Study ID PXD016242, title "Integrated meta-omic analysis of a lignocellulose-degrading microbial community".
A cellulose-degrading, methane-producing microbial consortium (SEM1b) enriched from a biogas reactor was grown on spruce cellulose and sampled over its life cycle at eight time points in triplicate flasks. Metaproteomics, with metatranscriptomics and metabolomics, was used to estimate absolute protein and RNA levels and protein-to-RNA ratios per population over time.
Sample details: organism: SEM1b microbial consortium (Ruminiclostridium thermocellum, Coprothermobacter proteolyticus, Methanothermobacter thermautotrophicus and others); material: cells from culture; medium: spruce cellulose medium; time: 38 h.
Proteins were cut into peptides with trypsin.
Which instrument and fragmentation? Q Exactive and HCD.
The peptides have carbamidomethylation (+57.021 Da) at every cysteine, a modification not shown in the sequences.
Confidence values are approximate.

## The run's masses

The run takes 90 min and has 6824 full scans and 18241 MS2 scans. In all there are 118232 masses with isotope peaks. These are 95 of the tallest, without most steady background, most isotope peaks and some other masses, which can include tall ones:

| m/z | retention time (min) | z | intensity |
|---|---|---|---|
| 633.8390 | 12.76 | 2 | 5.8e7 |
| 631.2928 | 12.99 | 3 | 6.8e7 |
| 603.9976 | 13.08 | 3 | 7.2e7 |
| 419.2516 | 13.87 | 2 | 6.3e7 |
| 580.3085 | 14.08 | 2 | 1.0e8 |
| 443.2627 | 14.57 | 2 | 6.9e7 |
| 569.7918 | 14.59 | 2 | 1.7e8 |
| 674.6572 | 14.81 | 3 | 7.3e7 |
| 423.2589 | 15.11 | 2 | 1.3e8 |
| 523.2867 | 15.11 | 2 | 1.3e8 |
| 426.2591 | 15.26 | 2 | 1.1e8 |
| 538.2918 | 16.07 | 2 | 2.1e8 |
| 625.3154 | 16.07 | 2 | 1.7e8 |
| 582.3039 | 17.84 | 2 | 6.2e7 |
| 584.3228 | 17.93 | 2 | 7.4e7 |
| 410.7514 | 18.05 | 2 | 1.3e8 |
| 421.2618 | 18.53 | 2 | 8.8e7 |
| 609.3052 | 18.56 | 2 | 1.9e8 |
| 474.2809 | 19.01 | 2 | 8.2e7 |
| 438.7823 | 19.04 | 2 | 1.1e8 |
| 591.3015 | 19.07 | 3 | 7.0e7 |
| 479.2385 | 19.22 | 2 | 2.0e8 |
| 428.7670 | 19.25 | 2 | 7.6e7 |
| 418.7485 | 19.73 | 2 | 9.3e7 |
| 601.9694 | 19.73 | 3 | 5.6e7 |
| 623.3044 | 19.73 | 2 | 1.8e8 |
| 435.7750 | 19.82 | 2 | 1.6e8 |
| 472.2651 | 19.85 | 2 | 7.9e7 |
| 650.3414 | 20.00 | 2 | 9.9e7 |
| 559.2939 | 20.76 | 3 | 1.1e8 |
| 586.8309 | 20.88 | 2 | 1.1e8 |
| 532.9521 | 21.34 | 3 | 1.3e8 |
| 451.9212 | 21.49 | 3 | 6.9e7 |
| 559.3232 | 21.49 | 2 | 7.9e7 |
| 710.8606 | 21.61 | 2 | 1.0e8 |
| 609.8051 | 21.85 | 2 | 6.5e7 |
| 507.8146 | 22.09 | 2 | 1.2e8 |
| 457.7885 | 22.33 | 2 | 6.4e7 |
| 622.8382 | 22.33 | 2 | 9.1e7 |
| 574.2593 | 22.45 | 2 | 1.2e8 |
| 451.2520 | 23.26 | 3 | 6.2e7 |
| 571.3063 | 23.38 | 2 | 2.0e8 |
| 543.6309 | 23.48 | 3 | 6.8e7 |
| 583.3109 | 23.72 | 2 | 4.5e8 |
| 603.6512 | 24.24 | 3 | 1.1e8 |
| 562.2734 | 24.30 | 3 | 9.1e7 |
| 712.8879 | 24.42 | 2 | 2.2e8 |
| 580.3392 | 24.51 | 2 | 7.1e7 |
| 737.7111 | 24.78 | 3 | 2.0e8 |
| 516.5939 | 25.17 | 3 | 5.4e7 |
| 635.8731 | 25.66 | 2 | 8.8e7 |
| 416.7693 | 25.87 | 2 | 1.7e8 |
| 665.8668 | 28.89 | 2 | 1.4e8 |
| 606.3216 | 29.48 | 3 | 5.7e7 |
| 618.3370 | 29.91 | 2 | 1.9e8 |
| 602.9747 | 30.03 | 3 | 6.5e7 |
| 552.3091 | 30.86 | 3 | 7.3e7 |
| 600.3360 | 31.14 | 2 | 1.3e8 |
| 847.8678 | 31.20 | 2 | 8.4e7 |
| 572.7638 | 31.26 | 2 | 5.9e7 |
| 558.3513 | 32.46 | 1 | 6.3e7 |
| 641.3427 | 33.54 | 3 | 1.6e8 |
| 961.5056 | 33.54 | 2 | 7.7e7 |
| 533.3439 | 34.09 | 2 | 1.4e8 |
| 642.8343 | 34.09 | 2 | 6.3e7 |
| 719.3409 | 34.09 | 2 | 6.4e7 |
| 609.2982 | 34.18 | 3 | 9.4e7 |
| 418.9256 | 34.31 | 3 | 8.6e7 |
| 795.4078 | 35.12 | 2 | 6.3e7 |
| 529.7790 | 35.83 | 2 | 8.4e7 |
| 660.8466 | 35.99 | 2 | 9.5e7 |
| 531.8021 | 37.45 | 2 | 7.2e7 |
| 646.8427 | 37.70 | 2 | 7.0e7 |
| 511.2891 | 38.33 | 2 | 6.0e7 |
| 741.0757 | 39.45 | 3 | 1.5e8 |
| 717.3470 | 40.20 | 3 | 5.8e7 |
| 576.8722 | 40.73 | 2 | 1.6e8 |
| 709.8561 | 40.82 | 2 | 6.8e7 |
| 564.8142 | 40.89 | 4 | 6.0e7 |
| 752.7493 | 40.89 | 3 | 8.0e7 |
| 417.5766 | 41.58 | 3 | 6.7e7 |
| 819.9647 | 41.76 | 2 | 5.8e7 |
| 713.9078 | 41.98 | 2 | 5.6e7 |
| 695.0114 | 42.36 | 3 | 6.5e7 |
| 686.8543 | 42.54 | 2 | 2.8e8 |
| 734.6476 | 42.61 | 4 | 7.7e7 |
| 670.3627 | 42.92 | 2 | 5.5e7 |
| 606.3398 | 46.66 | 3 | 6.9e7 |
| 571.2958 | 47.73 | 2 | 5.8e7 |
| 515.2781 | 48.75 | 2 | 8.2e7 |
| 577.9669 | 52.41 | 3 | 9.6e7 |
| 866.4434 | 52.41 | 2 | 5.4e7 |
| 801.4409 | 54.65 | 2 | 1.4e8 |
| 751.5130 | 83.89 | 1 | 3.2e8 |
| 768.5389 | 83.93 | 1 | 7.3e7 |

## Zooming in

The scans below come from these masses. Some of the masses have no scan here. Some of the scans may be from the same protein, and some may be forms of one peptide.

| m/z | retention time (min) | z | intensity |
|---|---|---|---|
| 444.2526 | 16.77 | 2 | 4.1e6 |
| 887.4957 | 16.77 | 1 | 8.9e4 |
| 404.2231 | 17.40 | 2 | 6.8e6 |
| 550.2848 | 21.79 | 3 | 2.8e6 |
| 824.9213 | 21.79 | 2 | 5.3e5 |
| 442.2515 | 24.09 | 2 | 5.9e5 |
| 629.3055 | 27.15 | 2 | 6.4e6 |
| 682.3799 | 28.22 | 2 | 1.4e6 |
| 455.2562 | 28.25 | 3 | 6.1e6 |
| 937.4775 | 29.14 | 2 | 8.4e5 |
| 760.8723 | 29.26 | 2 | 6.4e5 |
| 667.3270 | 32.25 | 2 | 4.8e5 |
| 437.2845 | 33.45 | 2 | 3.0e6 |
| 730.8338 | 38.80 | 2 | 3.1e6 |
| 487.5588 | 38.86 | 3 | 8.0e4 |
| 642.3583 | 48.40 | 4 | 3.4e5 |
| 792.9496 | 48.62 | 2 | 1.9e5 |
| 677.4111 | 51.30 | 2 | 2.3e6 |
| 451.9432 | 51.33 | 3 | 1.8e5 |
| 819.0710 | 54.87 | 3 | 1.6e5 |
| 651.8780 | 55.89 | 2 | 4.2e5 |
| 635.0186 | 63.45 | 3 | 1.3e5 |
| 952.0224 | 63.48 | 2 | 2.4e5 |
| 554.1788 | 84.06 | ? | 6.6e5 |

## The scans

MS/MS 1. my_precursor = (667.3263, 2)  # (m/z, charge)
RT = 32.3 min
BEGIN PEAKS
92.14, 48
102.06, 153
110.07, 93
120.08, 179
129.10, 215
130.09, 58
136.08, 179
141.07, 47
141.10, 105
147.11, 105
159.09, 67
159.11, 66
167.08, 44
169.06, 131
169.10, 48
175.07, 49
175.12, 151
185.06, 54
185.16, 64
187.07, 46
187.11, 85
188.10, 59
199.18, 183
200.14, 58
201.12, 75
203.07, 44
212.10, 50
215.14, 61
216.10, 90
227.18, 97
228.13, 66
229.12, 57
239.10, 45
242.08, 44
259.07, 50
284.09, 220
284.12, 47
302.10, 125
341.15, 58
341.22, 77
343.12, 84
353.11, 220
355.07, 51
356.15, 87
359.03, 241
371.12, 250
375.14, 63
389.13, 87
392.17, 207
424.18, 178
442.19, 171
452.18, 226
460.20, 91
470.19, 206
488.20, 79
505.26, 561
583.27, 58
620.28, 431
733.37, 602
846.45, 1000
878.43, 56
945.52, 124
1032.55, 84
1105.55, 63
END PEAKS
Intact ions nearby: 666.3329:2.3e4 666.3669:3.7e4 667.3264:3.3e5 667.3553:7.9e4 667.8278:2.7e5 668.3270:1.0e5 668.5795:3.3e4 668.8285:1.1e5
Fragment matches: 175.12 is y1, 392.17 is y3, 505.26 is y4, 620.28 is y5, 733.37 is y6, 846.45 is y7, 945.52 is y8, 1032.55 is y9, 187.07 is b2, 302.10 is b3, 389.13 is b4, 488.20 is b5, 375.14 is y3-NH3, 169.06 is b2-H2O, 284.09 is b3-H2O, 371.12 is b4-H2O, 470.19 is b5-H2O, 583.27 is b6-H2O, 102.06 is a1, 460.20 is a5, 159.11 is int SV-CO, 169.10 is int SV-H2O, 175.07 is int DS-CO, 185.06 is int DS-H2O, 187.11 is int SV, 199.18 is int II-CO, 201.12 is int ID-CO, 203.07 is int DS, 227.18 is int II, 229.12 is int ID
Assignment: EGDSVIIDIGCR
How sure: 0.99

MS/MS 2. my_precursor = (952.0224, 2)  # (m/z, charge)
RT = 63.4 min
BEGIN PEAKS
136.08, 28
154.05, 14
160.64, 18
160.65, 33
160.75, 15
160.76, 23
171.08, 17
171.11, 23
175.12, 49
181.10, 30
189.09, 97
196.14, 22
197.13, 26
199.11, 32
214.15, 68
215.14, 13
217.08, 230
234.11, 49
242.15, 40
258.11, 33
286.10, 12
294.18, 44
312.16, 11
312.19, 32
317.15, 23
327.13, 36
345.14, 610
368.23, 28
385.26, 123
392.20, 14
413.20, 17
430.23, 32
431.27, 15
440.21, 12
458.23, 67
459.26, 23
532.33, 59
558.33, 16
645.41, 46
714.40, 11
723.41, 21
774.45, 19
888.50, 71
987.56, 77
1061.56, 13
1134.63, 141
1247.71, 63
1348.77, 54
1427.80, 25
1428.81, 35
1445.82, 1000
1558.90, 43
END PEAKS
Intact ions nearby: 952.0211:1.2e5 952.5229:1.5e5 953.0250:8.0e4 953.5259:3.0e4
Fragment matches: 175.12 is y1, 385.26 is y3, 532.33 is y4, 645.41 is y5, 774.45 is y6, 888.50 is y7, 987.56 is y8, 1134.63 is y9, 1247.71 is y10, 1348.77 is y11, 1445.82 is y12, 723.41 is y12++, 1558.90 is y13, 217.08 is b2, 345.14 is b3, 458.23 is b4, 368.23 is y3-NH3, 1427.80 is y12-H2O, 714.40 is y12-H2O++, 327.13 is b3-H2O, 440.21 is b4-H2O, 189.09 is a2, 317.15 is a3, 430.23 is a4, 171.11 is int PT-CO, 181.10 is int PT-H2O, 197.13 is int TL-H2O, 199.11 is int PT, 214.15 is int QI-CO, 215.14 is int TL, 242.15 is int QI, 258.11 is int EQ, 294.18 is int IPT-H2O, 312.19 is int IPT, 459.26 is int PTLF, 558.33 is int PTLFV, 1428.81 is y12-H2O isotope
Assignment: SEQIPTLFVNELFPIR
How sure: 0.99

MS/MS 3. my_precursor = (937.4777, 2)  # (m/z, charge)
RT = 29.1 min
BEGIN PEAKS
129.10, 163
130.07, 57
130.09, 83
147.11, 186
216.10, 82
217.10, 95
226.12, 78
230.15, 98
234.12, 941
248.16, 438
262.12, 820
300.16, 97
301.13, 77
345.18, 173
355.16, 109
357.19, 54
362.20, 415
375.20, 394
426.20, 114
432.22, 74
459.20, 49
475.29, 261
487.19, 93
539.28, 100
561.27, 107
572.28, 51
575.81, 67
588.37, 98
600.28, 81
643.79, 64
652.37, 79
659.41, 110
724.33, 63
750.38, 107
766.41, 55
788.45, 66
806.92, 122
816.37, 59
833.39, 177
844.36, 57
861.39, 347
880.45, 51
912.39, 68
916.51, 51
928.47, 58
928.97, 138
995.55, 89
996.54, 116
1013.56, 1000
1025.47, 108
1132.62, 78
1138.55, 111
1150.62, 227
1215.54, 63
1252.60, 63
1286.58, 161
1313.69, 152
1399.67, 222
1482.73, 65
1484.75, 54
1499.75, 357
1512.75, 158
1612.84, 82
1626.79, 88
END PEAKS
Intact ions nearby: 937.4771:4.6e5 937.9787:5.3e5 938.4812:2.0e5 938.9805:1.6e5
Fragment matches: none made
Assignment: no reliable match

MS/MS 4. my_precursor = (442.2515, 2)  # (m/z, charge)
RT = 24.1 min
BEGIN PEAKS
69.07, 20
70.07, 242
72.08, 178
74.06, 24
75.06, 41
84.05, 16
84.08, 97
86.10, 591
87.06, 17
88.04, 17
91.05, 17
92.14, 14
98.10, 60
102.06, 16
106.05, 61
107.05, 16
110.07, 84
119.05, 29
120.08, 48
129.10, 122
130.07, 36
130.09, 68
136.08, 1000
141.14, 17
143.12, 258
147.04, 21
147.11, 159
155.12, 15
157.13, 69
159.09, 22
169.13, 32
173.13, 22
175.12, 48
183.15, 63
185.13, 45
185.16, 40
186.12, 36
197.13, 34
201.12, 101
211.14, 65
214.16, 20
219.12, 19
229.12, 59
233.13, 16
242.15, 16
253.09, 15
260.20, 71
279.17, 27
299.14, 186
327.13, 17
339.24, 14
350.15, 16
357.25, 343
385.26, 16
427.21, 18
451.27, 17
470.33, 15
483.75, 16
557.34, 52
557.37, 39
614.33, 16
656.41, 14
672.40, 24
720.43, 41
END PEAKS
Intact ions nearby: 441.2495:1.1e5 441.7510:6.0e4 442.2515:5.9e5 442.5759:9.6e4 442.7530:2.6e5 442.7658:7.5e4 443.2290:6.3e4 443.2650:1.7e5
Fragment matches: 147.11 is y1, 260.20 is y2, 357.25 is y3, 470.33 is y4, 557.37 is y5, 720.43 is y6, 327.13 is b2, 129.10 is y1-H2O, 130.09 is y1-NH3, 339.24 is y3-H2O, 299.14 is a2, 173.13 is int SI-CO, 183.15 is int IP-CO, 201.12 is int SI, 211.14 is int IP, 70.07 is P immonium, 84.08 is K-NH3 immonium, 86.10 is L/I immonium, 136.08 is Y immonium
Assignment: YYSIPLK
How sure: 0.99

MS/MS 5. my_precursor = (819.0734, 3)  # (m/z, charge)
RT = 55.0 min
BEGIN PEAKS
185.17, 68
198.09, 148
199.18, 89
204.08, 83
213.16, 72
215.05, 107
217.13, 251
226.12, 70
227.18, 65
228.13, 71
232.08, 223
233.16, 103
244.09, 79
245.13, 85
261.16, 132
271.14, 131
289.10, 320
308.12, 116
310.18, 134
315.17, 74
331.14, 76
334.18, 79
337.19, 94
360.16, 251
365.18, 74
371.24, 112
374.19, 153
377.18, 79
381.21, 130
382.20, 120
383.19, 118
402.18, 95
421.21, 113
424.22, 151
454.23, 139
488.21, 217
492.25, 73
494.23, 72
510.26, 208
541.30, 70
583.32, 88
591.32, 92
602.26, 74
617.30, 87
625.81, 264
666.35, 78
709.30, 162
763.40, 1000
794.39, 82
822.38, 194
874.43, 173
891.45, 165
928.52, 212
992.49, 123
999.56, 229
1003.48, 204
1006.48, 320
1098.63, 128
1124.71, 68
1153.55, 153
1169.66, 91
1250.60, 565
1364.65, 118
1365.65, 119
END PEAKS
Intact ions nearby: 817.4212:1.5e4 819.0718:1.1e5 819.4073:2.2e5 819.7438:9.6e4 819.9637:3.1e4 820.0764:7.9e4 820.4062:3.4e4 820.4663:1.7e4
Fragment matches: 310.18 is y2, 381.21 is y3, 510.26 is y4, 666.35 is y6, 763.40 is y7, 382.20 is y7++, 891.45 is y8, 1006.48 is y9, 1153.55 is y10, 1250.60 is y11, 625.81 is y11++, 1364.65 is y12, 232.08 is b2, 289.10 is b3, 402.18 is b4, 709.30 is b7, 822.38 is b8, 992.49 is b10, 492.25 is y4-H2O, 591.32 is y5-H2O, 874.43 is y8-NH3, 617.30 is y11-NH3++, 204.08 is a2, 374.19 is a4, 794.39 is a8, 199.18 is int LL-CO, 217.13 is int PF-CO, 226.12 is int QP, 227.18 is int LL, 244.09 is int DQ, 245.13 is int PF, 271.14 is int GVN, 308.12 is int SGY, 315.17 is int GISG, 331.14 is int CGI, 334.18 is int GYL, 360.16 is int PFD, 383.19 is int PGVE, 421.21 is int ISGY, 454.23 is int PGVEA, 488.21 is int PFDQ, 1365.65 is y12 isotope
Assignment: ACGISGYLLGVNPFDQPGVEAYK
How sure: 0.99

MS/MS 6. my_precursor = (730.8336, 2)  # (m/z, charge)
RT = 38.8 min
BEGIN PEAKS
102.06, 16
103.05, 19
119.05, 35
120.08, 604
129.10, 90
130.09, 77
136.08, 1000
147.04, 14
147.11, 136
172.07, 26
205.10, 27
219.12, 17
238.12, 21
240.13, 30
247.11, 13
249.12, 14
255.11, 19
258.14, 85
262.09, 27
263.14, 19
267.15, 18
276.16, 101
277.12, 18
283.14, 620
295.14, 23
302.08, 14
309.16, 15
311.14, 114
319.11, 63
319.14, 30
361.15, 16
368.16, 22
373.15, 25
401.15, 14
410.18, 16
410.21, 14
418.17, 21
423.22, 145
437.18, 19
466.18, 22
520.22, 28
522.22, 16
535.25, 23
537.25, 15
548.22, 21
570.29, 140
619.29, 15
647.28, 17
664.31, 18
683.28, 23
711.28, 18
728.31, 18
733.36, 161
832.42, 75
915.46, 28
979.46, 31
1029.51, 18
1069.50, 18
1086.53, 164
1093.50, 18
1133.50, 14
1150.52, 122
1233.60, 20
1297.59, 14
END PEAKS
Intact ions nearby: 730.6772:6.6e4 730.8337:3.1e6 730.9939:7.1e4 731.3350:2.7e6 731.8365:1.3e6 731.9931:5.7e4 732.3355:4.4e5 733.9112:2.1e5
Fragment matches: 147.11 is y1, 276.16 is y2, 423.22 is y3, 570.29 is y4, 733.36 is y5, 832.42 is y6, 979.46 is y7, 1093.50 is y8, 1150.52 is y9, 1297.59 is y10, 311.14 is b2, 368.16 is b3, 728.31 is b6, 129.10 is y1-H2O, 130.09 is y1-NH3, 258.14 is y2-H2O, 915.46 is y7-CH4SO, 1029.51 is y8-CH4SO, 1086.53 is y9-CH4SO, 1133.50 is y9-NH3, 1233.60 is y10-CH4SO, 664.31 is b6-CH4SO, 711.28 is b6-NH3, 283.14 is a2, 172.07 is int GN, 205.10 is int FG, 219.12 is int M(+15.99)V-CO, 247.11 is int M(+15.99)V, 249.12 is int FE-CO, 262.09 is int NM(+15.99), 263.14 is int VY, 267.15 is int FF-CO, 277.12 is int FE, 295.14 is int FF, 319.11 is int GNM(+15.99), 319.14 is int FGN, 361.15 is int NM(+15.99)V, 410.18 is int M(+15.99)VY, 410.21 is int VYF, 418.17 is int GNM(+15.99)V, 466.18 is int FGNM(+15.99), 102.06 is E immonium, 120.08 is F immonium, 136.08 is Y immonium
Assignment: YFGNM(+15.99)VYFFEK
How sure: 0.99

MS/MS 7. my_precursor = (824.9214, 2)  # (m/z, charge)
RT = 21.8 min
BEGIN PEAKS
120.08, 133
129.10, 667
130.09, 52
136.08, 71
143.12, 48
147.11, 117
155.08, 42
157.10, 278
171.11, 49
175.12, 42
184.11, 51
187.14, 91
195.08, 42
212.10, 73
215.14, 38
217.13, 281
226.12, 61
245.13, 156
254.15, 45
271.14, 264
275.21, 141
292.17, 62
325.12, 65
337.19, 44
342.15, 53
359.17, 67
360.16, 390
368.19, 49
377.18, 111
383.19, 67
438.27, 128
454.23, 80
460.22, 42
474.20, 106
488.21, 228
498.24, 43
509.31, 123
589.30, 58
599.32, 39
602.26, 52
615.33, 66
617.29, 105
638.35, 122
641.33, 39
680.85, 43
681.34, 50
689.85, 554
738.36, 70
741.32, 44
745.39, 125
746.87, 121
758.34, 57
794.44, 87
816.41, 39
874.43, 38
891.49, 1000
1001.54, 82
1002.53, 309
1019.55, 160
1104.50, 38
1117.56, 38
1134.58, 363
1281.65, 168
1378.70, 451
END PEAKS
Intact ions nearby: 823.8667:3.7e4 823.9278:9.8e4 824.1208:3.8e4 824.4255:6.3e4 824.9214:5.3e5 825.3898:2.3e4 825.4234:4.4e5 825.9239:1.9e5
Fragment matches: 147.11 is y1, 275.21 is y2, 438.27 is y3, 509.31 is y4, 638.35 is y5, 794.44 is y7, 891.49 is y8, 1019.55 is y9, 1134.58 is y10, 1281.65 is y11, 641.33 is y11++, 1378.70 is y12, 689.85 is y12++, 746.87 is y13++, 157.10 is b2, 271.14 is b3, 368.19 is b4, 758.34 is b7, 130.09 is y1-NH3, 1001.54 is y9-H2O, 1002.53 is y9-NH3, 1117.56 is y10-NH3, 680.85 is y12-H2O++, 681.34 is y12-NH3++, 738.36 is y13-NH3++, 498.24 is b5-NH3, 741.32 is b7-NH3, 129.10 is a2, 816.41 is precursor-NH3++, 155.08 is int PG, 184.11 is int NP-CO, 212.10 is int NP, 217.13 is int PF-CO, 226.12 is int QP, 245.13 is int PF, 254.15 is int PGV, 292.17 is int YK, 359.17 is int NPF, 360.16 is int PFD, 383.19 is int PGVE, 454.23 is int PGVEA, 474.20 is int NPFD, 488.21 is int PFDQ, 617.29 is int PGVEAY, 120.08 is F immonium, 136.08 is Y immonium
Assignment: GVNPFDQPGVEAYKK
How sure: 0.99

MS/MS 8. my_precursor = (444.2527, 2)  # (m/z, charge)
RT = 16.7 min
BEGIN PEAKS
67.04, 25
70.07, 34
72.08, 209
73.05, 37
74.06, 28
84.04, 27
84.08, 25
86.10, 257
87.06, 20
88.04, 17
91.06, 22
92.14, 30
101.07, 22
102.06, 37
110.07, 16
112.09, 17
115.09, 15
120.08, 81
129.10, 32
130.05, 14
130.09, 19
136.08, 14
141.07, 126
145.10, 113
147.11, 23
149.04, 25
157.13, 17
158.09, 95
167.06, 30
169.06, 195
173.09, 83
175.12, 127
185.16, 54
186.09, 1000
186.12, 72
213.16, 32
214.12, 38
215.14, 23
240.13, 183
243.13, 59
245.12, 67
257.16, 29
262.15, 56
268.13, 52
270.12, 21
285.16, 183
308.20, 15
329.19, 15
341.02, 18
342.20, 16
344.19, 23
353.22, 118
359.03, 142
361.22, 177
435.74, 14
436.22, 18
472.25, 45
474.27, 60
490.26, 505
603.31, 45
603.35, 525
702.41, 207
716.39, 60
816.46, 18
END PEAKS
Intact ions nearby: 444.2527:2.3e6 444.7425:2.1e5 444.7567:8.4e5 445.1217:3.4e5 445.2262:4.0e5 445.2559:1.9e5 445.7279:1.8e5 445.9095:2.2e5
Fragment matches: 175.12 is y1, 262.15 is y2, 361.22 is y3, 490.26 is y4, 603.35 is y5, 702.41 is y6, 816.46 is y7, 186.09 is b2, 285.16 is b3, 245.12 is y2-NH3, 344.19 is y3-NH3, 472.25 is y4-H2O, 169.06 is b2-NH3, 268.13 is b3-NH3, 158.09 is a2, 257.16 is a3, 435.74 is precursor-NH3++, 185.16 is int VL-CO, 186.12 is int NV-CO, 213.16 is int VL, 214.12 is int NV, 215.14 is int LE-CO, 243.13 is int LE, 342.20 is int VLE, 72.08 is V immonium, 84.04 is E-H2O immonium, 86.10 is L/I immonium, 87.06 is N immonium, 102.06 is E immonium, 112.09 is R-NH3 immonium
Assignment: ANVLEVSR
How sure: 0.99

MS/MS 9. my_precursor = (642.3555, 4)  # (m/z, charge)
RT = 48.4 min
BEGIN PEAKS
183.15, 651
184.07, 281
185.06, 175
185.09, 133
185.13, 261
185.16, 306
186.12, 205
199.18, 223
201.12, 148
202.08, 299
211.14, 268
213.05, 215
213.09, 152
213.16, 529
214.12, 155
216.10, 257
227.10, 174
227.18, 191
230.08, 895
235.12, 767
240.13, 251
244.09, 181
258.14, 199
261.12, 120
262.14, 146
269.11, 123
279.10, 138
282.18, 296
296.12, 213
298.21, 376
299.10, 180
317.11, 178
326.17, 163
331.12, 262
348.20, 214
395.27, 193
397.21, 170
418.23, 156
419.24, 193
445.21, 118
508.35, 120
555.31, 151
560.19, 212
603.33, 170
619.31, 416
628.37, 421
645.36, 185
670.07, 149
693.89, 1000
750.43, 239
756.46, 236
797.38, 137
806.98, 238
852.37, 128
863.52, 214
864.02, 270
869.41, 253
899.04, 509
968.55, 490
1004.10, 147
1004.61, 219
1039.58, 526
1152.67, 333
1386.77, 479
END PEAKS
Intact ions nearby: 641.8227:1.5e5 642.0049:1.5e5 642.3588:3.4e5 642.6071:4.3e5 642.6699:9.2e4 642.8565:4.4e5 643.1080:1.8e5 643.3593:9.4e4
Fragment matches: 262.14 is y2, 418.23 is y4, 628.37 is y6, 756.46 is y7, 968.55 is y9, 1039.58 is y10, 1152.67 is y11, 645.36 is y12++, 1386.77 is y13, 693.89 is y13++, 750.43 is y14++, 806.98 is y15++, 863.52 is y16++, 899.04 is y17++, 1004.10 is y19++, 230.08 is b2, 317.11 is b3, 560.19 is b5, 213.05 is b2-NH3, 299.10 is b3-H2O, 202.08 is a2, 183.15 is int PI-CO, 185.09 is int DP-CO, 185.13 is int IA, 199.18 is int LL-CO, 211.14 is int PI, 213.09 is int DP, 216.10 is int SQ, 227.18 is int LL, 235.12 is int PH, 244.09 is int QD, 282.18 is int PIA, 298.21 is int IAL, 326.17 is int DPI, 331.12 is int DSQ, 348.20 is int LPH, 395.27 is int PIAL, 397.21 is int DPIA, 419.24 is int PHIA, 508.35 is int PIALL, 864.02 is y16++ isotope, 1004.61 is y19++ isotope
Assignment: NDSQDPIALLLPHIAPDKPLGVDK
How sure: 0.99

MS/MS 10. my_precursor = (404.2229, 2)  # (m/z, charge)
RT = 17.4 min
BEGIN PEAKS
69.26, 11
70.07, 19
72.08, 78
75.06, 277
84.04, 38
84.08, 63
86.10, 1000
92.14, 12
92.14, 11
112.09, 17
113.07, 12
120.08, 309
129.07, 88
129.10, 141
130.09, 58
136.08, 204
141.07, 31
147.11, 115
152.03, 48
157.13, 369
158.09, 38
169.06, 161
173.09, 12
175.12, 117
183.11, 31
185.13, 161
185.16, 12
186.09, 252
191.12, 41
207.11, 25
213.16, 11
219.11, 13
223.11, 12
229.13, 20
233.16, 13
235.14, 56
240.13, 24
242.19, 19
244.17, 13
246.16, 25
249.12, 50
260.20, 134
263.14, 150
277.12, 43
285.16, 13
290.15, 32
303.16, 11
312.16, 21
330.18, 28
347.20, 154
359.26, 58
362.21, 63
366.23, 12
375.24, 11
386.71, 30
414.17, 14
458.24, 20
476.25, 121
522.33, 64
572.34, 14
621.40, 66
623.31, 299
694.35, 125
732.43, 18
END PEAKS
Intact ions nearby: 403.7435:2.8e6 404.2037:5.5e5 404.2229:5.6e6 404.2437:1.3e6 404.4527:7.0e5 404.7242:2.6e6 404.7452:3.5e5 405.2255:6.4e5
Fragment matches: 175.12 is y1, 246.16 is y2, 347.20 is y3, 476.25 is y4, 623.31 is y5, 312.16 is y5++, 694.35 is y6, 185.13 is b2, 158.09 is y1-NH3, 229.13 is y2-NH3, 330.18 is y3-NH3, 458.24 is y4-H2O, 303.16 is y5-H2O++, 157.13 is a2, 173.09 is int TA, 191.12 is int AF-CO, 219.11 is int AF, 249.12 is int FE-CO, 277.12 is int FE, 84.04 is E-H2O immonium, 86.10 is L/I immonium, 112.09 is R-NH3 immonium, 120.08 is F immonium
Assignment: LAFETAR
How sure: 0.99

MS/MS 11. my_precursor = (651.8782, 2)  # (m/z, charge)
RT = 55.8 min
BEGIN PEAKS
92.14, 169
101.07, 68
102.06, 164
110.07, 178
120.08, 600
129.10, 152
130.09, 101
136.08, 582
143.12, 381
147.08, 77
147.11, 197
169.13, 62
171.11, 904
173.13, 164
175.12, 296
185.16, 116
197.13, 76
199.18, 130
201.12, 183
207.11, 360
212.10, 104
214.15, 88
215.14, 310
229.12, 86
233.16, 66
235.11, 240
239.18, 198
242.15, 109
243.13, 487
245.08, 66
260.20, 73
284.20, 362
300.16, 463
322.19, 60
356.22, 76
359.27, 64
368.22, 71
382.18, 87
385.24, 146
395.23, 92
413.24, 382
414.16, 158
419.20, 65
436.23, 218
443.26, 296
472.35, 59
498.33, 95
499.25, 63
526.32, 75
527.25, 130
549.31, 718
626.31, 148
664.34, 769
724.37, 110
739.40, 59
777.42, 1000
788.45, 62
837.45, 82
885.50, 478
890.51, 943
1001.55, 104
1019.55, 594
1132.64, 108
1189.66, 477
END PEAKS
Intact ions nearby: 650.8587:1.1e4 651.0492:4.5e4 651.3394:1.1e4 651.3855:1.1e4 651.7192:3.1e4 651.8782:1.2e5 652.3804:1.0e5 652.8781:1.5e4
Fragment matches: 175.12 is y1, 322.19 is y2, 436.23 is y3, 549.31 is y4, 664.34 is y5, 777.42 is y6, 890.51 is y7, 1019.55 is y8, 1132.64 is y9, 1189.66 is y10, 171.11 is b2, 284.20 is b3, 413.24 is b4, 526.32 is b5, 419.20 is y3-NH3, 1001.55 is y8-H2O, 395.23 is b4-H2O, 143.12 is a2, 385.24 is a4, 498.33 is a5, 201.12 is int LD-CO, 215.14 is int LE-CO, 229.12 is int LD, 243.13 is int LE, 300.16 is int GLE, 356.22 is int LEL, 102.06 is E immonium, 120.08 is F immonium
Assignment: IGLELLDINFR
How sure: 0.99

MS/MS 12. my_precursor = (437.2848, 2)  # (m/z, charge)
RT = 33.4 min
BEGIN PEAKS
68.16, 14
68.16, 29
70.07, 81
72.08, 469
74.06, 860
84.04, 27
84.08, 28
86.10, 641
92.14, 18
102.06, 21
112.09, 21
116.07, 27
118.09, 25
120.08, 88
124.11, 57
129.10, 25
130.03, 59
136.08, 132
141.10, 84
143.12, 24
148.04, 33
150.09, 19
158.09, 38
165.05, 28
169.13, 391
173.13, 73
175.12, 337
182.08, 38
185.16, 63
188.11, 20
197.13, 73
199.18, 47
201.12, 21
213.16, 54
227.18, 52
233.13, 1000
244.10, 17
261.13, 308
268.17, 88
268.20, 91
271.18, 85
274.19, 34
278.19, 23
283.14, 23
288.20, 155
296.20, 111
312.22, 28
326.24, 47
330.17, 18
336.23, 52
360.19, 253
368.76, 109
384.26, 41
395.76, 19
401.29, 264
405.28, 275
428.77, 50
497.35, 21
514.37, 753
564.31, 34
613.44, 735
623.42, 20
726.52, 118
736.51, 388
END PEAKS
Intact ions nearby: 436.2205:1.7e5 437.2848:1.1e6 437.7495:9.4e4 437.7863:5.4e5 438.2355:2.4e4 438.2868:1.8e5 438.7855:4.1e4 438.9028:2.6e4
Fragment matches: 175.12 is y1, 288.20 is y2, 401.29 is y3, 514.37 is y4, 613.44 is y5, 726.52 is y6, 261.13 is b2, 360.19 is b3, 158.09 is y1-NH3, 271.18 is y2-NH3, 384.26 is y3-NH3, 497.35 is y4-NH3, 197.13 is b2-CH4SO, 296.20 is b3-CH4SO, 233.13 is a2, 405.28 is precursor-CH4SO++, 428.77 is precursor-NH3++, 185.16 is int LV-CO, 199.18 is int LL-CO, 213.16 is int LV, 227.18 is int LL, 326.24 is int LVL, 72.08 is V immonium, 86.10 is L/I immonium, 112.09 is R-NH3 immonium
Assignment: M(+15.99)LVLLIR
How sure: 0.99

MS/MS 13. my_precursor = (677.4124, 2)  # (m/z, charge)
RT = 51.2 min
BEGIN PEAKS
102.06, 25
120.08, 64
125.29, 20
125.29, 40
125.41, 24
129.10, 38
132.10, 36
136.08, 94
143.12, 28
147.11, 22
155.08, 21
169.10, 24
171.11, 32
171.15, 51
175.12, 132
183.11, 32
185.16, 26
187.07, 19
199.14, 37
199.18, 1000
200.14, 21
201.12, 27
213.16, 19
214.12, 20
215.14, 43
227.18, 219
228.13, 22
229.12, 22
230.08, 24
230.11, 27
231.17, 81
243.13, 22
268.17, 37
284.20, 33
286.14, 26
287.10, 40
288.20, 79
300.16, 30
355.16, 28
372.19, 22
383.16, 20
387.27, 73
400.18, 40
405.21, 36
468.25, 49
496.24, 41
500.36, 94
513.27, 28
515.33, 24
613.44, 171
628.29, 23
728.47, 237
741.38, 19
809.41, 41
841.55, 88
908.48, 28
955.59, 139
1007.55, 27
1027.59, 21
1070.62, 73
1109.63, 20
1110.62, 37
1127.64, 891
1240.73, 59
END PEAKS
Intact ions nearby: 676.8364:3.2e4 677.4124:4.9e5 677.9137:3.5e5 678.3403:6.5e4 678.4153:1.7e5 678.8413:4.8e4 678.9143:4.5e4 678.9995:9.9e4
Fragment matches: 175.12 is y1, 288.20 is y2, 387.27 is y3, 500.36 is y4, 613.44 is y5, 728.47 is y6, 841.55 is y7, 955.59 is y8, 1070.62 is y9, 1127.64 is y10, 1240.73 is y11, 227.18 is b2, 284.20 is b3, 513.27 is b5, 741.38 is b7, 1109.63 is y10-H2O, 1110.62 is y10-NH3, 496.24 is b5-NH3, 199.18 is a2, 143.12 is int IG-CO, 171.11 is int IG, 185.16 is int LV-CO, 200.14 is int NL-CO, 201.12 is int LD-CO, 213.16 is int LV, 228.13 is int NL, 229.12 is int LD, 230.08 is int DN, 286.14 is int IGD, 287.10 is int GDN, 400.18 is int IGDN
Assignment: IIGDNLDILVLR
How sure: 0.99

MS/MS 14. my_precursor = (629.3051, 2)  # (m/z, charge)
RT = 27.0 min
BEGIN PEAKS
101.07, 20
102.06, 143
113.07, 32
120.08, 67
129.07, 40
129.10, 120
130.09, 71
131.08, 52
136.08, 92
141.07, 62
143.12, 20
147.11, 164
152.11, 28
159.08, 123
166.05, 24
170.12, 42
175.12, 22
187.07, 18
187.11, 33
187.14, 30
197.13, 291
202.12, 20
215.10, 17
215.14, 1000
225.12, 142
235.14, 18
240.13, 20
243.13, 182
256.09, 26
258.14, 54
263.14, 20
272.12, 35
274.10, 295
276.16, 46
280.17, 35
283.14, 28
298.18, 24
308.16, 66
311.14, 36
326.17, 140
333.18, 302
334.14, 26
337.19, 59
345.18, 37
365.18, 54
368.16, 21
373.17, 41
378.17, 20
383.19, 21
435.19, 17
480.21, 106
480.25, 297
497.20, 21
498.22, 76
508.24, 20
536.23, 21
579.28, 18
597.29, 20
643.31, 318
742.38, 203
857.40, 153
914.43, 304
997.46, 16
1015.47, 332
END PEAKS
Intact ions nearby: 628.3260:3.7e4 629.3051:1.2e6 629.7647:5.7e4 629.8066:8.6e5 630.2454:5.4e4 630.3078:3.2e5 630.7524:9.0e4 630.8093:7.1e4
Fragment matches: 147.11 is y1, 276.16 is y2, 333.18 is y3, 480.25 is y4, 643.31 is y5, 742.38 is y6, 857.40 is y7, 914.43 is y8, 1015.47 is y9, 508.24 is y9++, 243.13 is b2, 129.10 is y1-H2O, 130.09 is y1-NH3, 258.14 is y2-H2O, 997.46 is y9-H2O, 225.12 is b2-H2O, 326.17 is b3-H2O, 383.19 is b4-H2O, 498.22 is b5-H2O, 597.29 is b6-H2O, 102.06 is a1, 215.14 is a2, 131.08 is int TG-CO, 141.07 is int TG-H2O, 159.08 is int TG, 187.07 is int GE, 187.11 is int DV-CO, 215.10 is int DV, 235.14 is int VY-CO, 256.09 is int TGD-H2O, 263.14 is int VY, 272.12 is int GDV, 274.10 is int TGD, 283.14 is int YF-CO, 311.14 is int YF, 334.14 is int FGE, 368.16 is int YFG, 373.17 is int TGDV, 378.17 is int DVY, 435.19 is int GDVY, 497.20 is int YFGE, 120.08 is F immonium, 136.08 is Y immonium
Assignment: ELTGDVYFGEK
How sure: 0.99

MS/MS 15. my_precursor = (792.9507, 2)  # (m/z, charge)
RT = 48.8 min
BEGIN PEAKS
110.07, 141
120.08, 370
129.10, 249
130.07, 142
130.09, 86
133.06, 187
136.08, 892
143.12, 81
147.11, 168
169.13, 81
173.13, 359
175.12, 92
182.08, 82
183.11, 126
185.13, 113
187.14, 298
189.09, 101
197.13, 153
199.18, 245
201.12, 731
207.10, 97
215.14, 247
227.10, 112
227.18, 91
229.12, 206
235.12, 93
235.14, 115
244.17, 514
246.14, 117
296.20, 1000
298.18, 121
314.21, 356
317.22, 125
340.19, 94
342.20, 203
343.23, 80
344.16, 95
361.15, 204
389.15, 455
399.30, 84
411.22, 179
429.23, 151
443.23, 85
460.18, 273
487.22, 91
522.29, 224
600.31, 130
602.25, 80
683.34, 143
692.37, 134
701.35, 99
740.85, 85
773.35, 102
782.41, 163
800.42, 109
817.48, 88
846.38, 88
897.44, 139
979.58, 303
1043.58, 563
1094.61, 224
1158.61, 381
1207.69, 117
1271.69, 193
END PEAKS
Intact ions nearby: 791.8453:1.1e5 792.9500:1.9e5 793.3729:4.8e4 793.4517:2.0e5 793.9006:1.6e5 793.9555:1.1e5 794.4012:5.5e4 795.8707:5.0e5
Fragment matches: 147.11 is y1, 244.17 is y2, 343.23 is y3, 817.48 is y7, 1043.58 is y9, 522.29 is y9++, 1158.61 is y10, 1271.69 is y11, 201.12 is b2, 314.21 is b3, 129.10 is y1-H2O, 130.09 is y1-NH3, 979.58 is y9-CH4SO, 1094.61 is y10-CH4SO, 1207.69 is y11-CH4SO, 183.11 is b2-H2O, 296.20 is b3-H2O, 173.13 is a2, 298.18 is int TVP, 340.19 is int PEL, 342.20 is int IID, 429.23 is int SIID, 487.22 is int PELM(+15.99), 600.31 is int PELM(+15.99)L, 701.35 is int PELM(+15.99)LT
Assignment: ISIIDPELM(+15.99)LTVPK
How sure: 0.99

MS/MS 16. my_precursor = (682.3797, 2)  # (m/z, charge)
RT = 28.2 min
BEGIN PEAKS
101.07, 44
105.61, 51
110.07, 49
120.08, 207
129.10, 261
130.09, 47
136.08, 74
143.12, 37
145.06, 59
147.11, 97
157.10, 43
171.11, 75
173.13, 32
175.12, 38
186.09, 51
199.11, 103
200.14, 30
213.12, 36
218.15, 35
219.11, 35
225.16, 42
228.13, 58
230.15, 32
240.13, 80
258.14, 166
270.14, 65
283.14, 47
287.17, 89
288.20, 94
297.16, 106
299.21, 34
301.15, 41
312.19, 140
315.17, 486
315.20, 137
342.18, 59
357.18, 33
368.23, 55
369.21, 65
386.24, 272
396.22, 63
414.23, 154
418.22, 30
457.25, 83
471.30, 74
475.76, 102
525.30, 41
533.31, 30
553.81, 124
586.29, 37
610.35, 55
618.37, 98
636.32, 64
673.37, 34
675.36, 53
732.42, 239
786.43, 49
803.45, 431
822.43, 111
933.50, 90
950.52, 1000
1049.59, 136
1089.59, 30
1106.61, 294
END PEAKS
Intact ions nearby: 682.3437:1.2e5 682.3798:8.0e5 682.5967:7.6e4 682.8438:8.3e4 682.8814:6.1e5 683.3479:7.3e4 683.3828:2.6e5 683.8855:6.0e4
Fragment matches: 147.11 is y1, 218.15 is y2, 315.20 is y3, 471.30 is y4, 618.37 is y5, 732.42 is y6, 803.45 is y7, 950.52 is y8, 475.76 is y8++, 1049.59 is y9, 525.30 is y9++, 1106.61 is y10, 553.81 is y10++, 610.35 is y11++, 145.06 is b2, 258.14 is b3, 315.17 is b4, 414.23 is b5, 129.10 is y1-H2O, 130.09 is y1-NH3, 200.14 is y2-H2O, 786.43 is y7-NH3, 933.50 is y8-NH3, 1089.59 is y10-NH3, 240.13 is b3-H2O, 297.16 is b4-H2O, 396.22 is b5-H2O, 230.15 is a3, 287.17 is a4, 386.24 is a5, 673.37 is precursor-H2O++, 143.12 is int GL-CO, 157.10 is int GV, 171.11 is int GL, 186.09 is int AN, 219.11 is int FA, 228.13 is int GLG, 418.22 is int NFR, 120.08 is F immonium
Assignment: SGLGVFANFRPAK
How sure: 0.99

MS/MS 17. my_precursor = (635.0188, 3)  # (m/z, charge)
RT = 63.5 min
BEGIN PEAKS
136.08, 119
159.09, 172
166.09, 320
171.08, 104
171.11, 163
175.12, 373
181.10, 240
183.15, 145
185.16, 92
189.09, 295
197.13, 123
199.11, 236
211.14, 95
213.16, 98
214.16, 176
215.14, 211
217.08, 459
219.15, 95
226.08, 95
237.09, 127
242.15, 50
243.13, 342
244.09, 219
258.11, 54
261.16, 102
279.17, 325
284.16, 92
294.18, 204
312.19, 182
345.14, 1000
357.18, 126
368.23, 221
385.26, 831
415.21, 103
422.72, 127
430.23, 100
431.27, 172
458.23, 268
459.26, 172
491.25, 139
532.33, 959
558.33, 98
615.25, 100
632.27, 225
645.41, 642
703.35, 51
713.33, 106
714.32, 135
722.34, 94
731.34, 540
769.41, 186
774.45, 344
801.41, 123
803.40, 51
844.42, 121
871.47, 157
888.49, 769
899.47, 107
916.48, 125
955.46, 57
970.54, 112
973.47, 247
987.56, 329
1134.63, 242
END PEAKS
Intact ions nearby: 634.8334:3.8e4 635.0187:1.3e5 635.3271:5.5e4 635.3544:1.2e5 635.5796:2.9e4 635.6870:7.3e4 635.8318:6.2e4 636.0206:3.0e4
The same neutral mass as scan 2, in a different charge state and at about the same time. Recurring here: that scan's y1, y3, y4, y5, y6, y7, y8 and y9.
Fragment matches: 175.12 is y1, 385.26 is y3, 532.33 is y4, 645.41 is y5, 774.45 is y6, 888.49 is y7, 987.56 is y8, 1134.63 is y9, 217.08 is b2, 345.14 is b3, 458.23 is b4, 769.41 is b7, 916.48 is b8, 368.23 is y3-NH3, 871.47 is y7-NH3, 970.54 is y8-NH3, 189.09 is a2, 430.23 is a4, 171.11 is int PT-CO, 181.10 is int PT-H2O, 183.15 is int IP-CO, 197.13 is int TL-H2O, 199.11 is int PT, 211.14 is int IP, 214.16 is int QI-CO, 215.14 is int TL, 226.08 is int NE-H2O, 242.15 is int QI, 243.13 is int EL, 244.09 is int NE, 258.11 is int EQ, 261.16 is int LF, 294.18 is int IPT-H2O, 312.19 is int IPT, 357.18 is int NEL, 459.26 is int PTLF, 558.33 is int PTLFV
Assignment: SEQIPTLFVNELFPIR
How sure: 0.99

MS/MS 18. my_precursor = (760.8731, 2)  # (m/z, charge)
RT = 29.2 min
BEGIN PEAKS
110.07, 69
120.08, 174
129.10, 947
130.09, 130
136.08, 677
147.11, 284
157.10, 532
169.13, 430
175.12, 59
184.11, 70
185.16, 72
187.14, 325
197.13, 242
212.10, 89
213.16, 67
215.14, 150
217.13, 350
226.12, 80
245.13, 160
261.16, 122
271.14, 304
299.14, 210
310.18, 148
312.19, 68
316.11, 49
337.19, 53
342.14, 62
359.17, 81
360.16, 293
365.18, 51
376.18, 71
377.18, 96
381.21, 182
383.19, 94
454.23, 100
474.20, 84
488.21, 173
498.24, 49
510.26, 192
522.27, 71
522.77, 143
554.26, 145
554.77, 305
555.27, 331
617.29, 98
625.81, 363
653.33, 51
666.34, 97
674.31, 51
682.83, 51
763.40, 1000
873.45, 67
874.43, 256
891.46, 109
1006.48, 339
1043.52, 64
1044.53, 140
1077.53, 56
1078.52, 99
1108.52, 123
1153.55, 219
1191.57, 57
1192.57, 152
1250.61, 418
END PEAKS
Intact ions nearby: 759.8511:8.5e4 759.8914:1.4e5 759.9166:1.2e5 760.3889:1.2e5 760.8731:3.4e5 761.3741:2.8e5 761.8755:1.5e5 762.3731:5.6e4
Against scan 7, this peptide measures about 128.10 Da lighter. The peaks in common include scan 7's b2, b3 and y1. Shifted by that mass: scan 7's y3 to 310.18 (y2 here), y4 to 381.21 (y3 here), y5 to 510.26 (y4 here), y7 to 666.34 (y6 here), y8 to 763.40 (y7 here).
Fragment matches: 147.11 is y1, 310.18 is y2, 381.21 is y3, 510.26 is y4, 666.34 is y6, 763.40 is y7, 891.46 is y8, 1006.48 is y9, 1153.55 is y10, 1250.61 is y11, 625.81 is y11++, 682.83 is y12++, 157.10 is b2, 271.14 is b3, 130.09 is y1-NH3, 873.45 is y8-H2O, 874.43 is y8-NH3, 617.29 is y11-NH3++, 674.31 is y12-NH3++, 498.24 is b5-NH3, 129.10 is a2, 184.11 is int NP-CO, 212.10 is int NP, 217.13 is int PF-CO, 226.12 is int QP, 245.13 is int PF, 359.17 is int NPF, 360.16 is int PFD, 383.19 is int PGVE, 454.23 is int PGVEA, 474.20 is int NPFD, 488.21 is int PFDQ, 120.08 is F immonium, 136.08 is Y immonium
Assignment: GVNPFDQPGVEAYK
How sure: 0.99

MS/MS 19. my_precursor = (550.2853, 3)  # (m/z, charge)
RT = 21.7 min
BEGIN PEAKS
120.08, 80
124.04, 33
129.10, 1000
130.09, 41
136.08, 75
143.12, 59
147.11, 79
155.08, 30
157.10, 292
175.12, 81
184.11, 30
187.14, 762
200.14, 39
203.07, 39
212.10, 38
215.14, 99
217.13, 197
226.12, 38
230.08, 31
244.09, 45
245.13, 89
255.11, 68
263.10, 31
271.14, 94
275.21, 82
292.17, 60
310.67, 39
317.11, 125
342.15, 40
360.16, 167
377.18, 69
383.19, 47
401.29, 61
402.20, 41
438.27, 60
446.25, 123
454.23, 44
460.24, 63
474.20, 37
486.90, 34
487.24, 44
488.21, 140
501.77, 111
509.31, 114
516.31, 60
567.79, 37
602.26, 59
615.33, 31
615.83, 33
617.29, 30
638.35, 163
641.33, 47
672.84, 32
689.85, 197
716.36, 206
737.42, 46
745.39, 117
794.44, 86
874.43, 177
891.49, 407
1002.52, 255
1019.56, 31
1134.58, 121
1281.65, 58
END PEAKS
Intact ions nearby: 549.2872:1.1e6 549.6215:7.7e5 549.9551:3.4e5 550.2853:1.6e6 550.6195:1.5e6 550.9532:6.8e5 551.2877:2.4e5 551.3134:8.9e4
The same neutral mass as scan 7, at another charge and at about the same time. The peaks in common include scan 7's y5, y7, y8, y9, y10, y11, y11++ and y12++.
Fragment matches: 147.11 is y1, 275.21 is y2, 438.27 is y3, 509.31 is y4, 638.35 is y5, 737.42 is y6, 794.44 is y7, 891.49 is y8, 446.25 is y8++, 1019.56 is y9, 1134.58 is y10, 567.79 is y10++, 1281.65 is y11, 641.33 is y11++, 689.85 is y12++, 157.10 is b2, 271.14 is b3, 130.09 is y1-NH3, 310.67 is y5-H2O++, 1002.52 is y9-NH3, 501.77 is y9-NH3++, 129.10 is a2, 155.08 is int PG, 184.11 is int NP-CO, 212.10 is int NP, 217.13 is int PF-CO, 226.12 is int QP, 244.09 is int DQ, 245.13 is int PF, 263.10 is int FD, 292.17 is int YK, 360.16 is int PFD, 383.19 is int PGVE, 454.23 is int PGVEA, 474.20 is int NPFD, 488.21 is int PFDQ, 617.29 is int PGVEAY, 120.08 is F immonium, 136.08 is Y immonium
Assignment: GVNPFDQPGVEAYKK
How sure: 0.99

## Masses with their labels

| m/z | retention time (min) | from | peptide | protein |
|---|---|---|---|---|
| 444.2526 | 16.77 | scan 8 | ANVLEVSR | leuB |
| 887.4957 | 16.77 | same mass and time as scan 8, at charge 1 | ANVLEVSR | leuB |
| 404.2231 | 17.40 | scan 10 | LAFETAR | leuB |
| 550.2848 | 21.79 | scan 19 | GVNPFDQPGVEAYKK | pgi |
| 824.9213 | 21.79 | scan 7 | GVNPFDQPGVEAYKK | pgi |
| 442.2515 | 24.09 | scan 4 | YYSIPLK | Glycosyl transferase group 1 (L7VMT8) |
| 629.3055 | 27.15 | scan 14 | ELTGDVYFGEK | leuB |
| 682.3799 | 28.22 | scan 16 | SGLGVFANFRPAK | leuB |
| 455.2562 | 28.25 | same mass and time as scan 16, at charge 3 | SGLGVFANFRPAK | leuB |
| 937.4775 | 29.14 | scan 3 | unassigned | - |
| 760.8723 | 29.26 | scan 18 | GVNPFDQPGVEAYK | pgi |
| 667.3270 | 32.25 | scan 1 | EGDSVIIDIGCR | pepQ |
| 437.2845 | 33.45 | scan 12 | M(+15.99)LVLLIR | pepQ |
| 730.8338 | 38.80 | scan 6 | YFGNM(+15.99)VYFFEK | pgi |
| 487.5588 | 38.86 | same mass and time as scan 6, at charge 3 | YFGNM(+15.99)VYFFEK | pgi |
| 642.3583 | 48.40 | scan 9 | NDSQDPIALLLPHIAPDKPLGVDK | pepQ |
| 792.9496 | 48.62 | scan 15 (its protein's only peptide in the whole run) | ISIIDPELM(+15.99)LTVPK | Alcohol dehydrogenase (F4LU30) (rests on one peptide) |
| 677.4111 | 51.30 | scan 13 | IIGDNLDILVLR | leuB |
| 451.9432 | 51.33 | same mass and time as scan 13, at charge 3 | IIGDNLDILVLR | leuB |
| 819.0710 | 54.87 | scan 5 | ACGISGYLLGVNPFDQPGVEAYK | pgi |
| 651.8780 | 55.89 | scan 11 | IGLELLDINFR | Glycosyl transferase group 1 (L7VMT8) |
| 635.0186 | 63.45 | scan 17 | SEQIPTLFVNELFPIR | pepQ |
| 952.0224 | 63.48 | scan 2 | SEQIPTLFVNELFPIR | pepQ |
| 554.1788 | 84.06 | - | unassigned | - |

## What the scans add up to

- Scans 1, 2, 9, 12 and 17: 4 peptides of Proline dipeptidase (pepQ, B5Y692, Coprothermobacter proteolyticus). These scans cover residues 43-65, 76-99 and 212-223 of its 361 residues.
- Scans 4 and 11: 2 peptides of Glycosyl transferase group 1 (Cst_c07770, L7VMT8, Thermoclostridium stercorarium). These scans cover residues 60-66 and 73-83 of its 394 residues.
- Scans 5, 6, 7, 18 and 19: 4 peptides of Glucose-6-phosphate isomerase (pgi, A3DBX9, Acetivibrio thermocellus). These scans cover residues 392-426 of its 448 residues.
- Scans 8, 10, 13, 14 and 16: 5 peptides of 3-isopropylmalate dehydrogenase (leuB, L7VNW4, Thermoclostridium stercorarium). These scans cover residues 102-114, 129-151, 179-185 and 197-204 of its 363 residues.